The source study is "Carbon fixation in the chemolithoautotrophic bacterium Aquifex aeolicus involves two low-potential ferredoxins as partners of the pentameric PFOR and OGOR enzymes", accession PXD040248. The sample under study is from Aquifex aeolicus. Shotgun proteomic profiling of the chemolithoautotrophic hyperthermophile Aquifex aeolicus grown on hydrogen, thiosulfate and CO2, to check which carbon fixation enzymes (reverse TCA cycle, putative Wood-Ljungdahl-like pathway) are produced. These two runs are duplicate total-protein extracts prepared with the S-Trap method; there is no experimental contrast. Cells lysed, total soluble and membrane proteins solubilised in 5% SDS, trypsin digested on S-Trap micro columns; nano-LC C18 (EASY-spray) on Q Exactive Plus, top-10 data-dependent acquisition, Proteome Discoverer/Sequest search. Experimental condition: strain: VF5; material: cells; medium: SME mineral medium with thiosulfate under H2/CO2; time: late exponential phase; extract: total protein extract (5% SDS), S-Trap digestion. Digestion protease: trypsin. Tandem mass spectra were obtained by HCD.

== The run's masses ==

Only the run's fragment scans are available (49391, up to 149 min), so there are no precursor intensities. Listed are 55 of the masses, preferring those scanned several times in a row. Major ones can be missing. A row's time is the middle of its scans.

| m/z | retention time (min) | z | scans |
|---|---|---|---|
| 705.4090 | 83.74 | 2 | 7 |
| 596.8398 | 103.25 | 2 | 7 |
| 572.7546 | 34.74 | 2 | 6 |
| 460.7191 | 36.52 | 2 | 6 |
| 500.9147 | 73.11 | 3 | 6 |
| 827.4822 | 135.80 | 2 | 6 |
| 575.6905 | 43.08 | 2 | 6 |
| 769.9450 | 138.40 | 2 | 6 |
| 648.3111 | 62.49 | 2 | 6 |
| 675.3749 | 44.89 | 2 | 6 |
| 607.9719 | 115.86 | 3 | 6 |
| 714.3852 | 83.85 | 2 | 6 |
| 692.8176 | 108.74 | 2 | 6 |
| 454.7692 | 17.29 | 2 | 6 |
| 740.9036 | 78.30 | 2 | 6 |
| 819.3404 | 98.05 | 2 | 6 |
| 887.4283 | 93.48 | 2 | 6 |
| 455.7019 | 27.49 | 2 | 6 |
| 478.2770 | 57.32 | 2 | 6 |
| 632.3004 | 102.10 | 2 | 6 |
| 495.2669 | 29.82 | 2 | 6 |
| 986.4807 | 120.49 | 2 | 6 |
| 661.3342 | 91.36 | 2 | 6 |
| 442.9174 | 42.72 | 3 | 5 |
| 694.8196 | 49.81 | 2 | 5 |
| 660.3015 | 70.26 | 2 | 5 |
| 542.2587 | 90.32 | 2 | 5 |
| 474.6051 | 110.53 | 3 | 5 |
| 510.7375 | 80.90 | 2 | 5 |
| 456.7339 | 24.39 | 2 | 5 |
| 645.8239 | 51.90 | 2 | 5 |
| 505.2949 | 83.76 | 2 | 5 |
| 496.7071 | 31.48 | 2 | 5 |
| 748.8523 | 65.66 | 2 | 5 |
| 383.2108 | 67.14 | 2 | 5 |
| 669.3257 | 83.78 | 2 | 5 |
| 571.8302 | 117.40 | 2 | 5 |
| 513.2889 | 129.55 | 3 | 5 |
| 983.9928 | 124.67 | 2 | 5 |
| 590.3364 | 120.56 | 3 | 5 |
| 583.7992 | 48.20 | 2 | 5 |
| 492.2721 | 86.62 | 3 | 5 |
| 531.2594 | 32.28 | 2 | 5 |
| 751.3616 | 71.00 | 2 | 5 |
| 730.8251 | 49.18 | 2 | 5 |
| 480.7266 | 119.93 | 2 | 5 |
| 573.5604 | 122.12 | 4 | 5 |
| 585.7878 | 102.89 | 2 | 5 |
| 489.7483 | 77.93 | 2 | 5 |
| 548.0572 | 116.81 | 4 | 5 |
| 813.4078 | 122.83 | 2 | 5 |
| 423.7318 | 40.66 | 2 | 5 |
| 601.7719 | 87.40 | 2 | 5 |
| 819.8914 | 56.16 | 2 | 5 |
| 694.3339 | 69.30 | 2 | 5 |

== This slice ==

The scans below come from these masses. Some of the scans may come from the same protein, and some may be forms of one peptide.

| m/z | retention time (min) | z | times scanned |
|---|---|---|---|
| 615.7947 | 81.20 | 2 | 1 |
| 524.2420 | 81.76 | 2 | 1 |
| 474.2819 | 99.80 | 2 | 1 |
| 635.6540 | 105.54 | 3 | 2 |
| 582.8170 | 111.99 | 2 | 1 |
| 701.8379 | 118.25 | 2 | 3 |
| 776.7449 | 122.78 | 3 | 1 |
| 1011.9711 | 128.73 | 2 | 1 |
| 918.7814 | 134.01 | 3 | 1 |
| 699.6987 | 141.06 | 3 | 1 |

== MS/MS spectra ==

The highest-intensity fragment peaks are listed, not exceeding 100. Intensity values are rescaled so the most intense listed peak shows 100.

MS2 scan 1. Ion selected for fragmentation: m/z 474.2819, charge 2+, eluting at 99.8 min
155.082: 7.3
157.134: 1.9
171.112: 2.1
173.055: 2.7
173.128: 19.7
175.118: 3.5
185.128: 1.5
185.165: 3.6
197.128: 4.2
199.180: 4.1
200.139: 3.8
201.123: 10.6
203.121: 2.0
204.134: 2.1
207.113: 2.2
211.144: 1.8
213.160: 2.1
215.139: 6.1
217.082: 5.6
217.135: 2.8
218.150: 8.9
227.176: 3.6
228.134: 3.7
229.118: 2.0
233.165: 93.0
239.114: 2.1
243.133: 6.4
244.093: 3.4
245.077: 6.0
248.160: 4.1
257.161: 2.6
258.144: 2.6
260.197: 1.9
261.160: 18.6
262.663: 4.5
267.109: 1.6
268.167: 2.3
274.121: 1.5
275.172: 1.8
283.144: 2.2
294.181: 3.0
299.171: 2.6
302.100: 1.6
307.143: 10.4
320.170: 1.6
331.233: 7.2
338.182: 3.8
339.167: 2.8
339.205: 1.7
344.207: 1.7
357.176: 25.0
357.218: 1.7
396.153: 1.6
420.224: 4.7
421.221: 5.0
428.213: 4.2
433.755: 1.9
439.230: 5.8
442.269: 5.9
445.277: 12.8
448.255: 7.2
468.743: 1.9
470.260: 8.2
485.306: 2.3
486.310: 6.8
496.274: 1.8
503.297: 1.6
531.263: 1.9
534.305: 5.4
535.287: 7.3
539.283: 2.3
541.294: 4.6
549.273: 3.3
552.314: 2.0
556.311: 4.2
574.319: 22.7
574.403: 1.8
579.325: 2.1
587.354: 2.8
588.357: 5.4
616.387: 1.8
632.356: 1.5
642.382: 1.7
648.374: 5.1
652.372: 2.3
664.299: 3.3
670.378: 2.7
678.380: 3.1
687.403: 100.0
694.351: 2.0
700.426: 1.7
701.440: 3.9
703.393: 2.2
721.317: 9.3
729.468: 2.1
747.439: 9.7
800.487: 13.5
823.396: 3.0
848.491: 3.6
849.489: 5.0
Interpreted peaks: 204.134: y2, 448.255: y4, 535.287: y5, 648.374: y6, 747.439: y7, 201.123: b2, 173.128: a2
Putative peptide: SIVISPFGK 90%
Protein: Glutamine-dependent NAD(+) synthetase (nadE, O67091)

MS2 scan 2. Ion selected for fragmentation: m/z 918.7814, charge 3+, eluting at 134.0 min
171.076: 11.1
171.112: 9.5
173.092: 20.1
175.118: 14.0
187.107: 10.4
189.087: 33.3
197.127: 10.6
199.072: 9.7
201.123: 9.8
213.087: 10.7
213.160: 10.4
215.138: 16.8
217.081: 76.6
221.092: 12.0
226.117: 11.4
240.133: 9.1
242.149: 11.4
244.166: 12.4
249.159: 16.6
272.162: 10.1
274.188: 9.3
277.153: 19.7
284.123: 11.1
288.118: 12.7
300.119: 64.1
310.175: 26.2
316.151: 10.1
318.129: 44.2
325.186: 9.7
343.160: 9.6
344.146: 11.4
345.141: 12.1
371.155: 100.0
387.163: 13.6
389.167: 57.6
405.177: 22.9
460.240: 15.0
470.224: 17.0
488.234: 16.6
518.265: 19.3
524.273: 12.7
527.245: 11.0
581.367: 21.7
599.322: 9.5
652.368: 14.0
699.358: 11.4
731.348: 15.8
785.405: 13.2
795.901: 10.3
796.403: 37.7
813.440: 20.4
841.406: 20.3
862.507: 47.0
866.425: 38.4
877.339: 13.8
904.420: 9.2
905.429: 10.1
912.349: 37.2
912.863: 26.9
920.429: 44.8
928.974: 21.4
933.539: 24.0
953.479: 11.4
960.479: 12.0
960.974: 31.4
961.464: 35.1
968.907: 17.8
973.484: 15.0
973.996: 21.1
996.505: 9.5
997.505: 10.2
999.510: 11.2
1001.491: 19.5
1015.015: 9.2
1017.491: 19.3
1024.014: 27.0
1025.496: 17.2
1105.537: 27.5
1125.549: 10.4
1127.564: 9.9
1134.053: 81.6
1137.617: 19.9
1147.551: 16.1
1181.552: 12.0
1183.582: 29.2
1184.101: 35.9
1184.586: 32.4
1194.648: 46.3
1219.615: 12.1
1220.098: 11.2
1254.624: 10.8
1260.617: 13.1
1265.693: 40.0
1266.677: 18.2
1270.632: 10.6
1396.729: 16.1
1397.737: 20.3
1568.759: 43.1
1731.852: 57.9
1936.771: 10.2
Interpreted peaks: 310.175: y2, 524.273: y4, 652.368: y5, 862.507: y7, 933.539: y8, 1137.617: y10, 1194.648: y11, 1265.693: y12, 1396.729: y13, 1568.759: y15, 1731.852: y16, 866.425: y16 2+, 973.484: y18 2+, 1024.014: y19 2+, 1105.537: y20 2+, 1134.053: y21 2+, 1183.582: y22 2+, 217.081: b2, 318.129: b3, 389.167: b4, 488.234: b5, 1015.015: y19-H2O 2+, 1125.549: y21-NH3 2+, 1260.617: y24-H2O 2+, 199.072: b2-H2O, 300.119: b3-H2O, 371.155: b4-H2O, 470.224: b5-H2O, 527.245: b6-H2O, 189.087: a2, 460.240: a5, 171.112: int AV, 173.092: int TA, 197.127: int TI-H2O, 215.138: int TI, 221.092: int GY, 249.159: int IY-CO, 272.162: int TAV, 277.153: int IY, 1397.737: y13 isotope
Putative peptide: SETAVGYTTIYGDMAGGFAPIKDVYK 99%
Protein: Glutamine-dependent NAD(+) synthetase (nadE, O67091)

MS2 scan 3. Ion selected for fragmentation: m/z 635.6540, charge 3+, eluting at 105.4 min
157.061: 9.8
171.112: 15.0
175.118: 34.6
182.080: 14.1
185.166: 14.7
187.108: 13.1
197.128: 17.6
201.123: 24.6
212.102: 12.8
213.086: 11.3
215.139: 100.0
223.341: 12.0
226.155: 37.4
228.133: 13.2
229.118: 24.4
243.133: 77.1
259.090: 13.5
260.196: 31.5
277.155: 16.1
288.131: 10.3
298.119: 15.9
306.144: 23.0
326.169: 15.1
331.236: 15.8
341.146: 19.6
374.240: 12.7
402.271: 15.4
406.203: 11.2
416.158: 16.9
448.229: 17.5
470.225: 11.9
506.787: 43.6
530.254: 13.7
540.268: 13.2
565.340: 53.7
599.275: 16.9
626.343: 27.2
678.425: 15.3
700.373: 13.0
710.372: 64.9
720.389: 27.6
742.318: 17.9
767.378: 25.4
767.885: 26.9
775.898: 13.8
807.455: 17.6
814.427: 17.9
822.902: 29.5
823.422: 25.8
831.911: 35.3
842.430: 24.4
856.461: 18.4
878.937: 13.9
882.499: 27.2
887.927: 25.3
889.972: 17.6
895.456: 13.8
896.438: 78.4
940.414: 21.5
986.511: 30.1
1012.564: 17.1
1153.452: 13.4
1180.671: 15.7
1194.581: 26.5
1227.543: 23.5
Interpreted peaks: 260.196: y2, 331.236: y3, 402.271: y4, 565.340: y5, 678.425: y6, 807.455: y7, 1194.581: y10, 710.372: y12 2+, 767.378: y13 2+, 831.911: y14 2+, 896.438: y15 2+, 243.133: b2, 1227.543: b10, 822.902: y14-H2O 2+, 887.927: y15-NH3 2+, 215.139: a2, 212.102: int NP, 226.155: int PK, 259.090: int EE, 277.155: int IY, 306.144: int YAA, 341.146: int ENP, 767.885: y13 2+ isotope
Putative peptide: IEENPKEEEEIYAALK 99%
Protein: Glutamine-dependent NAD(+) synthetase (nadE, O67091)

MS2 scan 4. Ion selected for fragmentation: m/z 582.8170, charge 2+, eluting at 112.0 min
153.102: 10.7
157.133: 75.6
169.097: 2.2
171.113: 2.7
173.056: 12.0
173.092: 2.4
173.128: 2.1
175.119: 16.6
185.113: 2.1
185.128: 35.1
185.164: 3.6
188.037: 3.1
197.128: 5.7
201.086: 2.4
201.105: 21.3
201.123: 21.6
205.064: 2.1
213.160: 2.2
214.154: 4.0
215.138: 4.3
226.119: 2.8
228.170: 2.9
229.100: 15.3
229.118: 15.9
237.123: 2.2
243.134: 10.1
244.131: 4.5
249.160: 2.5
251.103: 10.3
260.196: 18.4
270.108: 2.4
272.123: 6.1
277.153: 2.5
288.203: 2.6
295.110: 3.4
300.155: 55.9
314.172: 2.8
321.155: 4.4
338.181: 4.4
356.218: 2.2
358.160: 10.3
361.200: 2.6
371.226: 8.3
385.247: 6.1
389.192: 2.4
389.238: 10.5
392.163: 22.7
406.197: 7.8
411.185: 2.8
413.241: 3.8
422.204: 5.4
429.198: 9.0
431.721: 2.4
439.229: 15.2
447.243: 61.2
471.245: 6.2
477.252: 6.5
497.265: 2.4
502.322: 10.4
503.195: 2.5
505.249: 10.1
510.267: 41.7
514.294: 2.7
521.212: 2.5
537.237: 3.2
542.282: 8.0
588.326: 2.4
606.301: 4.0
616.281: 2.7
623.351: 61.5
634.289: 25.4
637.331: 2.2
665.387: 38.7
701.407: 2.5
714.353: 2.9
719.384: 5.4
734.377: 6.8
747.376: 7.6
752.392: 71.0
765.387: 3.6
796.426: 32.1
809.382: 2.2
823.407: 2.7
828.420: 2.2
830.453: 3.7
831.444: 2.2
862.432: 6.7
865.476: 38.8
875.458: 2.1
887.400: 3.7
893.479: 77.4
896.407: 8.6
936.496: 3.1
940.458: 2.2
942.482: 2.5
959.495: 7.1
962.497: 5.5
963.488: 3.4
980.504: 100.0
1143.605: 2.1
Interpreted peaks: no assignments
Putative peptide: unknown

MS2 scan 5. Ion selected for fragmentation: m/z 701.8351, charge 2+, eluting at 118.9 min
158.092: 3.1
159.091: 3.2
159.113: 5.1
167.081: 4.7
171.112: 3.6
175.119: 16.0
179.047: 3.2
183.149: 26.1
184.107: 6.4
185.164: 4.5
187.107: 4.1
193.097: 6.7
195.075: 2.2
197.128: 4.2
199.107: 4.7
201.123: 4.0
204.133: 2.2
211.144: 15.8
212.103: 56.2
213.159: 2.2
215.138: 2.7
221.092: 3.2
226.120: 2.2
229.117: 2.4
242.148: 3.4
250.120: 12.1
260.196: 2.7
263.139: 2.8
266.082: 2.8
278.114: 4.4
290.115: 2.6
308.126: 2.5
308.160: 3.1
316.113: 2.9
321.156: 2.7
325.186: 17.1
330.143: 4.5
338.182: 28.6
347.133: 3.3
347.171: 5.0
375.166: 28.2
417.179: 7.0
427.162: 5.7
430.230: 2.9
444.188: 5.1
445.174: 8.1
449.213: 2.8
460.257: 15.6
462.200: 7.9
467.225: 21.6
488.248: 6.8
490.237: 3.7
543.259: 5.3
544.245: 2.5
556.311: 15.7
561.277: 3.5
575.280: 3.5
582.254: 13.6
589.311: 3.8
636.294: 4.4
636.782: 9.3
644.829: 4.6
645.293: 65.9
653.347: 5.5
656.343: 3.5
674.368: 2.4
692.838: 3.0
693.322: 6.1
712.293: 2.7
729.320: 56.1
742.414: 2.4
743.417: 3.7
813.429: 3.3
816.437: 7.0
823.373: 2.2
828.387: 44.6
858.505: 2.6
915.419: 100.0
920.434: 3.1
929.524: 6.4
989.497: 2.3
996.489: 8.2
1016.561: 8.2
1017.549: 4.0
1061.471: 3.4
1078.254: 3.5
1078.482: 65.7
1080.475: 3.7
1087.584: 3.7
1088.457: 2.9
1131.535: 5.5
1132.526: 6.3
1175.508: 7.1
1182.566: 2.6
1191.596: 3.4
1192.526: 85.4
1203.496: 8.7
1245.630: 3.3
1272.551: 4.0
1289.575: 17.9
Interpreted peaks: 175.119: y1, 338.182: y2, 467.225: y3, 582.254: y4, 729.320: y5, 828.387: y6, 915.419: y7, 1078.482: y8, 1192.526: y9, 1289.575: y10, 645.293: y10 2+, 211.144: b2, 325.186: b3, 488.248: b4, 575.280: b5, 158.092: y1-NH3, 321.156: y2-NH3, 449.213: y3-H2O, 712.293: y5-NH3, 1175.508: y9-NH3, 1272.551: y10-NH3, 636.782: y10-NH3 2+, 308.160: b3-NH3, 656.343: b6-H2O, 183.149: a2, 460.257: a4, 693.322: p-NH3 2+, 159.113: int SV-CO, 184.107: int PN-CO, 187.107: int SV, 212.103: int PN, 250.120: int NY-CO, 278.114: int NY, 375.166: int PNY, 462.200: int PNYS
Putative peptide: LPNYSVFDEYR 99%
Protein: Glutamine-dependent NAD(+) synthetase (nadE, O67091)

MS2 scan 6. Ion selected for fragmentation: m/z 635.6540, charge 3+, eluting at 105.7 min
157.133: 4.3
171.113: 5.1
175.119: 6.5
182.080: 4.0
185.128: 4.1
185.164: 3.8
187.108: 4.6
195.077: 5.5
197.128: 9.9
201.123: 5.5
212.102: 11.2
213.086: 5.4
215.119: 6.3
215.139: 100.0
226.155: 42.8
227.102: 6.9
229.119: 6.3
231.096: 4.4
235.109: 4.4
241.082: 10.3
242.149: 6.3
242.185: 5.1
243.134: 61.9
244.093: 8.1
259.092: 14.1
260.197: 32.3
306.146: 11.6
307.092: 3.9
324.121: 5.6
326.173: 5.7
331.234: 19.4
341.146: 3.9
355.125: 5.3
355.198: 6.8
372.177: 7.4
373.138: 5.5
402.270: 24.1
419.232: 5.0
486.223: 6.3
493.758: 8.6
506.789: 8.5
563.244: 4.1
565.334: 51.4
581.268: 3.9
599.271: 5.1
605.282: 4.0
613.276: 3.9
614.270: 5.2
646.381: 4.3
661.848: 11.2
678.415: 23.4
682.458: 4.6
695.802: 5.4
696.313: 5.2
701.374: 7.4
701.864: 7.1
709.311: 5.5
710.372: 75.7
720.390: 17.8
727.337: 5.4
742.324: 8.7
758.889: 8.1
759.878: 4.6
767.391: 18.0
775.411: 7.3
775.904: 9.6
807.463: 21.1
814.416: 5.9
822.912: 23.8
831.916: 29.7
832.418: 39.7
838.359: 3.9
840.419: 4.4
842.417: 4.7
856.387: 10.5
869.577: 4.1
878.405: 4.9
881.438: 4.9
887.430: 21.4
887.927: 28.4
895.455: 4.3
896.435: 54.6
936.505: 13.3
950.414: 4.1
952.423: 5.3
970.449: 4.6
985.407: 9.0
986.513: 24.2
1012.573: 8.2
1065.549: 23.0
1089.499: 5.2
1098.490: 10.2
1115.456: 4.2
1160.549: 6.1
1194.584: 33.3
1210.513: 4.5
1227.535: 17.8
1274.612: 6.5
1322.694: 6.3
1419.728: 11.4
Same precursor as scan 3 and at about the same time. Recurring here: that scan's y5, y6, y7, y10, y12 2+, y13 2+, y14 2+ and y15 2+.
Interpreted peaks: 260.197: y2, 331.234: y3, 402.270: y4, 565.334: y5, 678.415: y6, 807.463: y7, 936.505: y8, 1065.549: y9, 1194.584: y10, 1322.694: y11, 661.848: y11 2+, 1419.728: y12, 710.372: y12 2+, 767.391: y13 2+, 831.916: y14 2+, 896.435: y15 2+, 243.134: b2, 372.177: b3, 486.223: b4, 840.419: b7, 1098.490: b9, 1227.535: b10, 614.270: b10 2+, 242.185: y2-H2O, 701.374: y12-H2O 2+, 701.864: y12-NH3 2+, 758.889: y13-NH3 2+, 822.912: y14-H2O 2+, 887.430: y15-H2O 2+, 887.927: y15-NH3 2+, 952.423: b8-NH3, 1210.513: b10-NH3, 215.139: a2, 157.133: int AL-CO, 185.128: int AL, 212.102: int NP, 226.155: int PK, 231.096: int EE-CO, 235.109: int YA, 241.082: int EE-H2O, 244.093: int EN, 259.092: int EE, 306.146: int YAA, 341.146: int ENP, 355.125: int EEN-H2O, 355.198: int PKE, 373.138: int EEN, 419.232: int IYAA, 742.324: int PKEEEE, 832.418: y14 2+ isotope
Putative peptide: IEENPKEEEEIYAALK 99%
Protein: Glutamine-dependent NAD(+) synthetase (nadE, O67091)

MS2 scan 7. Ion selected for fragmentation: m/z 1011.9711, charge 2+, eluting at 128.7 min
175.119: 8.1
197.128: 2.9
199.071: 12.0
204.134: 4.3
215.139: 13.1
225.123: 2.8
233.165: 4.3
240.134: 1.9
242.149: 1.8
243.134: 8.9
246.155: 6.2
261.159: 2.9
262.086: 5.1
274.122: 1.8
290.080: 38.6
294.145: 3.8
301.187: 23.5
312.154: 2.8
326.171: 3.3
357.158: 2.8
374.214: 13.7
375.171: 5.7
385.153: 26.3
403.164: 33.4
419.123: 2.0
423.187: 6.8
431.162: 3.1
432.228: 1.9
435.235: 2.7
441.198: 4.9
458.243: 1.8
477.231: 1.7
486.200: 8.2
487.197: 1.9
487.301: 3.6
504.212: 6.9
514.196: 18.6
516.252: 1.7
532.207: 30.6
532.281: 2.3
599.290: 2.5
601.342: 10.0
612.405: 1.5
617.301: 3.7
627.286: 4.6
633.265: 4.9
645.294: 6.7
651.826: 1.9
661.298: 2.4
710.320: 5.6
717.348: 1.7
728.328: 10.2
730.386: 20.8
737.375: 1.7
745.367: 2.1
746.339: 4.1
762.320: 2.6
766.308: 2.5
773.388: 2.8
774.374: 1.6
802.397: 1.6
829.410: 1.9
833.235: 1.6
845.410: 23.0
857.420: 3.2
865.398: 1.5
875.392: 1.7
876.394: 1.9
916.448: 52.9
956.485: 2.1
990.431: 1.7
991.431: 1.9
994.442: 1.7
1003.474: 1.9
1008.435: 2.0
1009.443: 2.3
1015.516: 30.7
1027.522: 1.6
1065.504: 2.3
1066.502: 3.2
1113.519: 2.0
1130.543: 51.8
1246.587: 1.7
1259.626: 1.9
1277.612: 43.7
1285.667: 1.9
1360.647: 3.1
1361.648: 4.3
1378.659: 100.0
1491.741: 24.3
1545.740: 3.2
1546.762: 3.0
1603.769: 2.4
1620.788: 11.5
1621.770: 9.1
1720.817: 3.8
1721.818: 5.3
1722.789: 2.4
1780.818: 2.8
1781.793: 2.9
Interpreted peaks: 175.119: y1, 246.155: y2, 374.214: y3, 487.301: y4, 601.342: y5, 730.386: y6, 845.410: y7, 916.448: y8, 1015.516: y9, 1130.543: y10, 1277.612: y11, 1378.659: y12, 1491.741: y13, 1620.788: y14, 1780.818: y15, 243.134: b2, 403.164: b3, 532.207: b4, 645.294: b5, 746.339: b6, 1008.435: b8, 1113.519: y10-NH3, 1360.647: y12-H2O, 737.375: y13-H2O 2+, 1603.769: y14-NH3, 225.123: b2-H2O, 385.153: b3-H2O, 514.196: b4-H2O, 627.286: b5-H2O, 728.328: b6-H2O, 875.392: b7-H2O, 990.431: b8-H2O, 215.139: a2, 375.171: a3, 504.212: a4, 617.301: a5, 242.149: int IQ, 262.086: int C(+57.02)E-CO, 274.122: int IC(+57.02), 290.080: int C(+57.02)E, 477.231: int ITFD, 516.252: int IC(+57.02)EI, 876.394: b7-H2O isotope, 991.431: b8-H2O isotope, 1009.443: b8 isotope, 1361.648: y12-H2O isotope
Putative peptide: EIC(+57.02)EITFDVADENIQAR 99%
Protein: Glutamine-dependent NAD(+) synthetase (nadE, O67091)
Probable co-eluting peptide: FLSQPFHVAEQFTGMPGK (2+, m/z 1011.00): 204.134: y2, 261.159: b2, 301.187: y3, 432.228: y4, 1065.504: y10, 1720.817: b15

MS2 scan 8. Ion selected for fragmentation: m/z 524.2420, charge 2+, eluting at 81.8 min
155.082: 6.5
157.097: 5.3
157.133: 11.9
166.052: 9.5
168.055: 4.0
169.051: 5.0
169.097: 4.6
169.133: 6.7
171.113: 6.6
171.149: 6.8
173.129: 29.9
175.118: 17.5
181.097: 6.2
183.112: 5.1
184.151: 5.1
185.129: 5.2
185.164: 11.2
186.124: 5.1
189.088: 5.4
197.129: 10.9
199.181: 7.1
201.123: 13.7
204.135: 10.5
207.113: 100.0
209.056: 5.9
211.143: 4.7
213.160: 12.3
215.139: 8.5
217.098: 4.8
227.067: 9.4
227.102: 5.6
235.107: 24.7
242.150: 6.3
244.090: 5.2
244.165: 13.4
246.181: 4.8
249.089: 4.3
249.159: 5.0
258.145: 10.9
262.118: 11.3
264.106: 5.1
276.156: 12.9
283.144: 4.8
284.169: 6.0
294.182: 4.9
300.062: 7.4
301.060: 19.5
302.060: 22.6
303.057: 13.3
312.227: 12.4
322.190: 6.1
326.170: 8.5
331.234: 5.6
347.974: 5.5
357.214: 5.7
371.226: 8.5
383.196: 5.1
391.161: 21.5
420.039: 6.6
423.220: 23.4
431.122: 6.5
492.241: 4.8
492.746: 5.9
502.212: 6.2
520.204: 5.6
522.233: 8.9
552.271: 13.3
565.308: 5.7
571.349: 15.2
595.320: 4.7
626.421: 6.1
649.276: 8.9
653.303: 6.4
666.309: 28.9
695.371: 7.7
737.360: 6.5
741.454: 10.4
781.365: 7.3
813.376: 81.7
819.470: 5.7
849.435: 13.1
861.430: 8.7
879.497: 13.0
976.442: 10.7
Interpreted peaks: 276.156: y2, 423.220: y3, 552.271: y4, 666.309: y5, 813.376: y6, 976.442: y7, 235.107: b2, 258.145: y2-H2O, 649.276: y5-NH3, 217.098: b2-H2O, 207.113: a2, 391.161: int FNE, 520.204: int NEFE
Putative peptide: AYFNEFEK 99%
Protein: Glutamine-dependent NAD(+) synthetase (nadE, O67091)

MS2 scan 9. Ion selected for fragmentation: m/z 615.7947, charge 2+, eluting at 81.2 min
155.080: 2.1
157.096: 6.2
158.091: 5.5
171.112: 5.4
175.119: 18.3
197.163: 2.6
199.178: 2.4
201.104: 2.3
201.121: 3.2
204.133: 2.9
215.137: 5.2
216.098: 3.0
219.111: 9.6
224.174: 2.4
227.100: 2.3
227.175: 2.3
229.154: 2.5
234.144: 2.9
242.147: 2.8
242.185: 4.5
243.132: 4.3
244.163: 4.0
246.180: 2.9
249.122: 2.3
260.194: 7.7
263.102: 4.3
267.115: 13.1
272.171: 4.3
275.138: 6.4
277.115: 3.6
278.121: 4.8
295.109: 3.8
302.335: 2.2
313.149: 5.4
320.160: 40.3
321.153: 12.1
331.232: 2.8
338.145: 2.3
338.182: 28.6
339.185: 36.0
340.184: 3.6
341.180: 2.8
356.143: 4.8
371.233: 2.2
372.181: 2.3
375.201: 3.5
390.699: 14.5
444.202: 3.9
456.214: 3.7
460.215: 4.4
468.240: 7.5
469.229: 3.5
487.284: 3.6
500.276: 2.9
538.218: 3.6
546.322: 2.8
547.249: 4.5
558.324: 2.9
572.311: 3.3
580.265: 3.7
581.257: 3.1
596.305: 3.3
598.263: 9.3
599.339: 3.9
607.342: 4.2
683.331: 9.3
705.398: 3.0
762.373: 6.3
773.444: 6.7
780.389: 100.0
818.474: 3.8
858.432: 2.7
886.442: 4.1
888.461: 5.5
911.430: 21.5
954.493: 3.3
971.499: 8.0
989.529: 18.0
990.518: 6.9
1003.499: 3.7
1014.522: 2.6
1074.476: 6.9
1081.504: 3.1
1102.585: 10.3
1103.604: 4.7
Interpreted peaks: 234.144: y2, 468.240: y4, 596.305: y5, 683.331: y6, 780.389: y7, 390.699: y7 2+, 911.430: y8, 456.214: y8 2+, 1074.476: y9, 157.096: b2, 320.160: b3, 762.373: y7-H2O, 313.149: int PSQ, 460.215: int PSQF, 547.249: int PSQFS
Putative peptide: GVYMPSQFSSK 99%
Protein: Glutamine-dependent NAD(+) synthetase (nadE, O67091)

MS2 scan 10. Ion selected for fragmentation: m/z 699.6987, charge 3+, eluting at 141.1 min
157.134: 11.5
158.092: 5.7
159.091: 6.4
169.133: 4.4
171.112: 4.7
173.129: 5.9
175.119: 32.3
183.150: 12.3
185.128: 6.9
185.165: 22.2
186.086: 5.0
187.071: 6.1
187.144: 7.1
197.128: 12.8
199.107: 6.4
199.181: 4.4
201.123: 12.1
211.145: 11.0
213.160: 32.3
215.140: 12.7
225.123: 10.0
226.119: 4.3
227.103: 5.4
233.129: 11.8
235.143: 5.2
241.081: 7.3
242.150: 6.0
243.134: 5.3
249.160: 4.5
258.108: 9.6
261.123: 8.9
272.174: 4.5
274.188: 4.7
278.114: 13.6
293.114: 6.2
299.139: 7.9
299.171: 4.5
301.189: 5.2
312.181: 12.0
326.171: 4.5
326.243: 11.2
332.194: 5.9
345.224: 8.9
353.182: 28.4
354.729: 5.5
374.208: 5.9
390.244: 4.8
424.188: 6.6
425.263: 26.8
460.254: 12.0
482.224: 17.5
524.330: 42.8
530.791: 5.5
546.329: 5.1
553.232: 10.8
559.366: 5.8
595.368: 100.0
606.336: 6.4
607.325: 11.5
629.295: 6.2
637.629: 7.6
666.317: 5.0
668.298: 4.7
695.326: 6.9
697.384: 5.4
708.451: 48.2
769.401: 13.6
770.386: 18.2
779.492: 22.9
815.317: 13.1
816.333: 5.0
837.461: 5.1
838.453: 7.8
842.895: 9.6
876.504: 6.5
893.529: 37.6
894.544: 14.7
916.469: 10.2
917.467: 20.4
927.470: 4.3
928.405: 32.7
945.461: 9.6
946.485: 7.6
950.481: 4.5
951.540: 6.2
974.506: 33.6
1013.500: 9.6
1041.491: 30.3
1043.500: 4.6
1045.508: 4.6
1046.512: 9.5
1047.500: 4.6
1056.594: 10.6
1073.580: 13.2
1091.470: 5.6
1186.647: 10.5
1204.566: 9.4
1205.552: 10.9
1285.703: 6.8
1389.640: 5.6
Interpreted peaks: 175.119: y1, 312.181: y2, 425.263: y3, 524.330: y4, 595.368: y5, 708.451: y6, 354.729: y6 2+, 779.492: y7, 390.244: y7 2+, 893.529: y8, 1056.594: y9, 211.145: b2, 374.208: b3, 666.317: b5, 928.405: b7, 1041.491: b8, 1204.566: b9, 1389.640: b11, 158.092: y1-NH3, 876.504: y8-NH3, 183.150: a2, 1013.500: a8, 299.171: int NAL, 424.188: int PYY, 553.232: int PYYE
Putative peptide: LPYYEFDLYNALAVIHR 99%
Protein: Glutamine-dependent NAD(+) synthetase (nadE, O67091)

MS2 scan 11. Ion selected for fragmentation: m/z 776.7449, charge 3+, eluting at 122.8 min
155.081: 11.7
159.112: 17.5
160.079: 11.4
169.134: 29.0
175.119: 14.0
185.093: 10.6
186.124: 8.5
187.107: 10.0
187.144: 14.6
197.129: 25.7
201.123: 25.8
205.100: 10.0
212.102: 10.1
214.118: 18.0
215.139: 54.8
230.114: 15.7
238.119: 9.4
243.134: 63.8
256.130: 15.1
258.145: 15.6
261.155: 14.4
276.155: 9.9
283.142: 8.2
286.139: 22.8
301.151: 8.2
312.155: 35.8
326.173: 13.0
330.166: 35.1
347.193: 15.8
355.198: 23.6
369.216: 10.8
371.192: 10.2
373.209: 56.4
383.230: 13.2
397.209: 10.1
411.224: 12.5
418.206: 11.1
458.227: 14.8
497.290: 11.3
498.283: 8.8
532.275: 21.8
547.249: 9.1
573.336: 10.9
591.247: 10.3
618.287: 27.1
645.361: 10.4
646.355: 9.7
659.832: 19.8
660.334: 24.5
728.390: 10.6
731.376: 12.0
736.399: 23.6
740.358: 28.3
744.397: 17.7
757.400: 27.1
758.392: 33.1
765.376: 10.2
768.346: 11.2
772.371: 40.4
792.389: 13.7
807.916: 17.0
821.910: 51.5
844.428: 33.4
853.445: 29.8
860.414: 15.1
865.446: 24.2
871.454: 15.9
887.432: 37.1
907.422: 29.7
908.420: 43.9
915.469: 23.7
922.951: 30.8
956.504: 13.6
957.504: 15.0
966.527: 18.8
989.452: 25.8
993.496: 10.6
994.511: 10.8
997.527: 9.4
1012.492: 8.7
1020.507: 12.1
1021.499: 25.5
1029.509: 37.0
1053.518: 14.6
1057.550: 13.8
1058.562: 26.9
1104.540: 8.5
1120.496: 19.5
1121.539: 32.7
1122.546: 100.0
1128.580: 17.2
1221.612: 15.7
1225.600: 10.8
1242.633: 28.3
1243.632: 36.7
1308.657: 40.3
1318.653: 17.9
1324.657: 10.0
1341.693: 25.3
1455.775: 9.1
Interpreted peaks: 261.155: y2, 497.290: y4, 757.400: y6, 844.428: y7, 915.469: y8, 1029.509: y9, 1128.580: y10, 1242.633: y11, 1341.693: y12, 956.504: y18 2+, 230.114: b2, 301.151: b3, 871.454: b9, 1012.492: y9-NH3, 1225.600: y11-NH3, 1324.657: y12-NH3, 212.102: b2-H2O, 283.142: b3-H2O, 397.209: b4-NH3, 740.358: b8-H2O, 853.445: b9-H2O, 966.527: b10-H2O, 238.119: int ASP-H2O, 256.130: int ASP, 258.145: int LSG, 371.192: int GAEL, 373.209: int TALS, 1243.632: y11 isotope
Putative peptide: QTALSGAELIVNVNASPYHVNK with an M+3 precursor 99%
Protein: Glutamine-dependent NAD(+) synthetase (nadE, O67091)

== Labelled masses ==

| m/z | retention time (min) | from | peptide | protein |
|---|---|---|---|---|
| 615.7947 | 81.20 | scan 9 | GVYMPSQFSSK | nadE |
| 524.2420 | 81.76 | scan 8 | AYFNEFEK | nadE |
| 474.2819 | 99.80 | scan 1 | SIVISPFGK | nadE |
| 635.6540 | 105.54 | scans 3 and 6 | IEENPKEEEEIYAALK | nadE |
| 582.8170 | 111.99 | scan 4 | unassigned | - |
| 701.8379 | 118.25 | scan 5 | LPNYSVFDEYR | nadE |
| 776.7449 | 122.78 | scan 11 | QTALSGAELIVNVNASPYHVNK with an M+3 precursor | nadE |
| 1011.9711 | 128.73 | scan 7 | EIC(+57.02)EITFDVADENIQAR | nadE |
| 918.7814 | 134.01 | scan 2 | SETAVGYTTIYGDMAGGFAPIKDVYK | nadE |
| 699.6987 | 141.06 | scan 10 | LPYYEFDLYNALAVIHR | nadE |

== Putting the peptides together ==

- Scans 1, 2, 3, 5, 6, 7, 8, 9, 10 and 11: 9 peptides of Glutamine-dependent NAD(+) synthetase (nadE, O67091). These scans cover residues 84-100, 112-122, 157-178, 215-223, 283-298, 341-351, 379-403 and 427-452 of its 567 residues.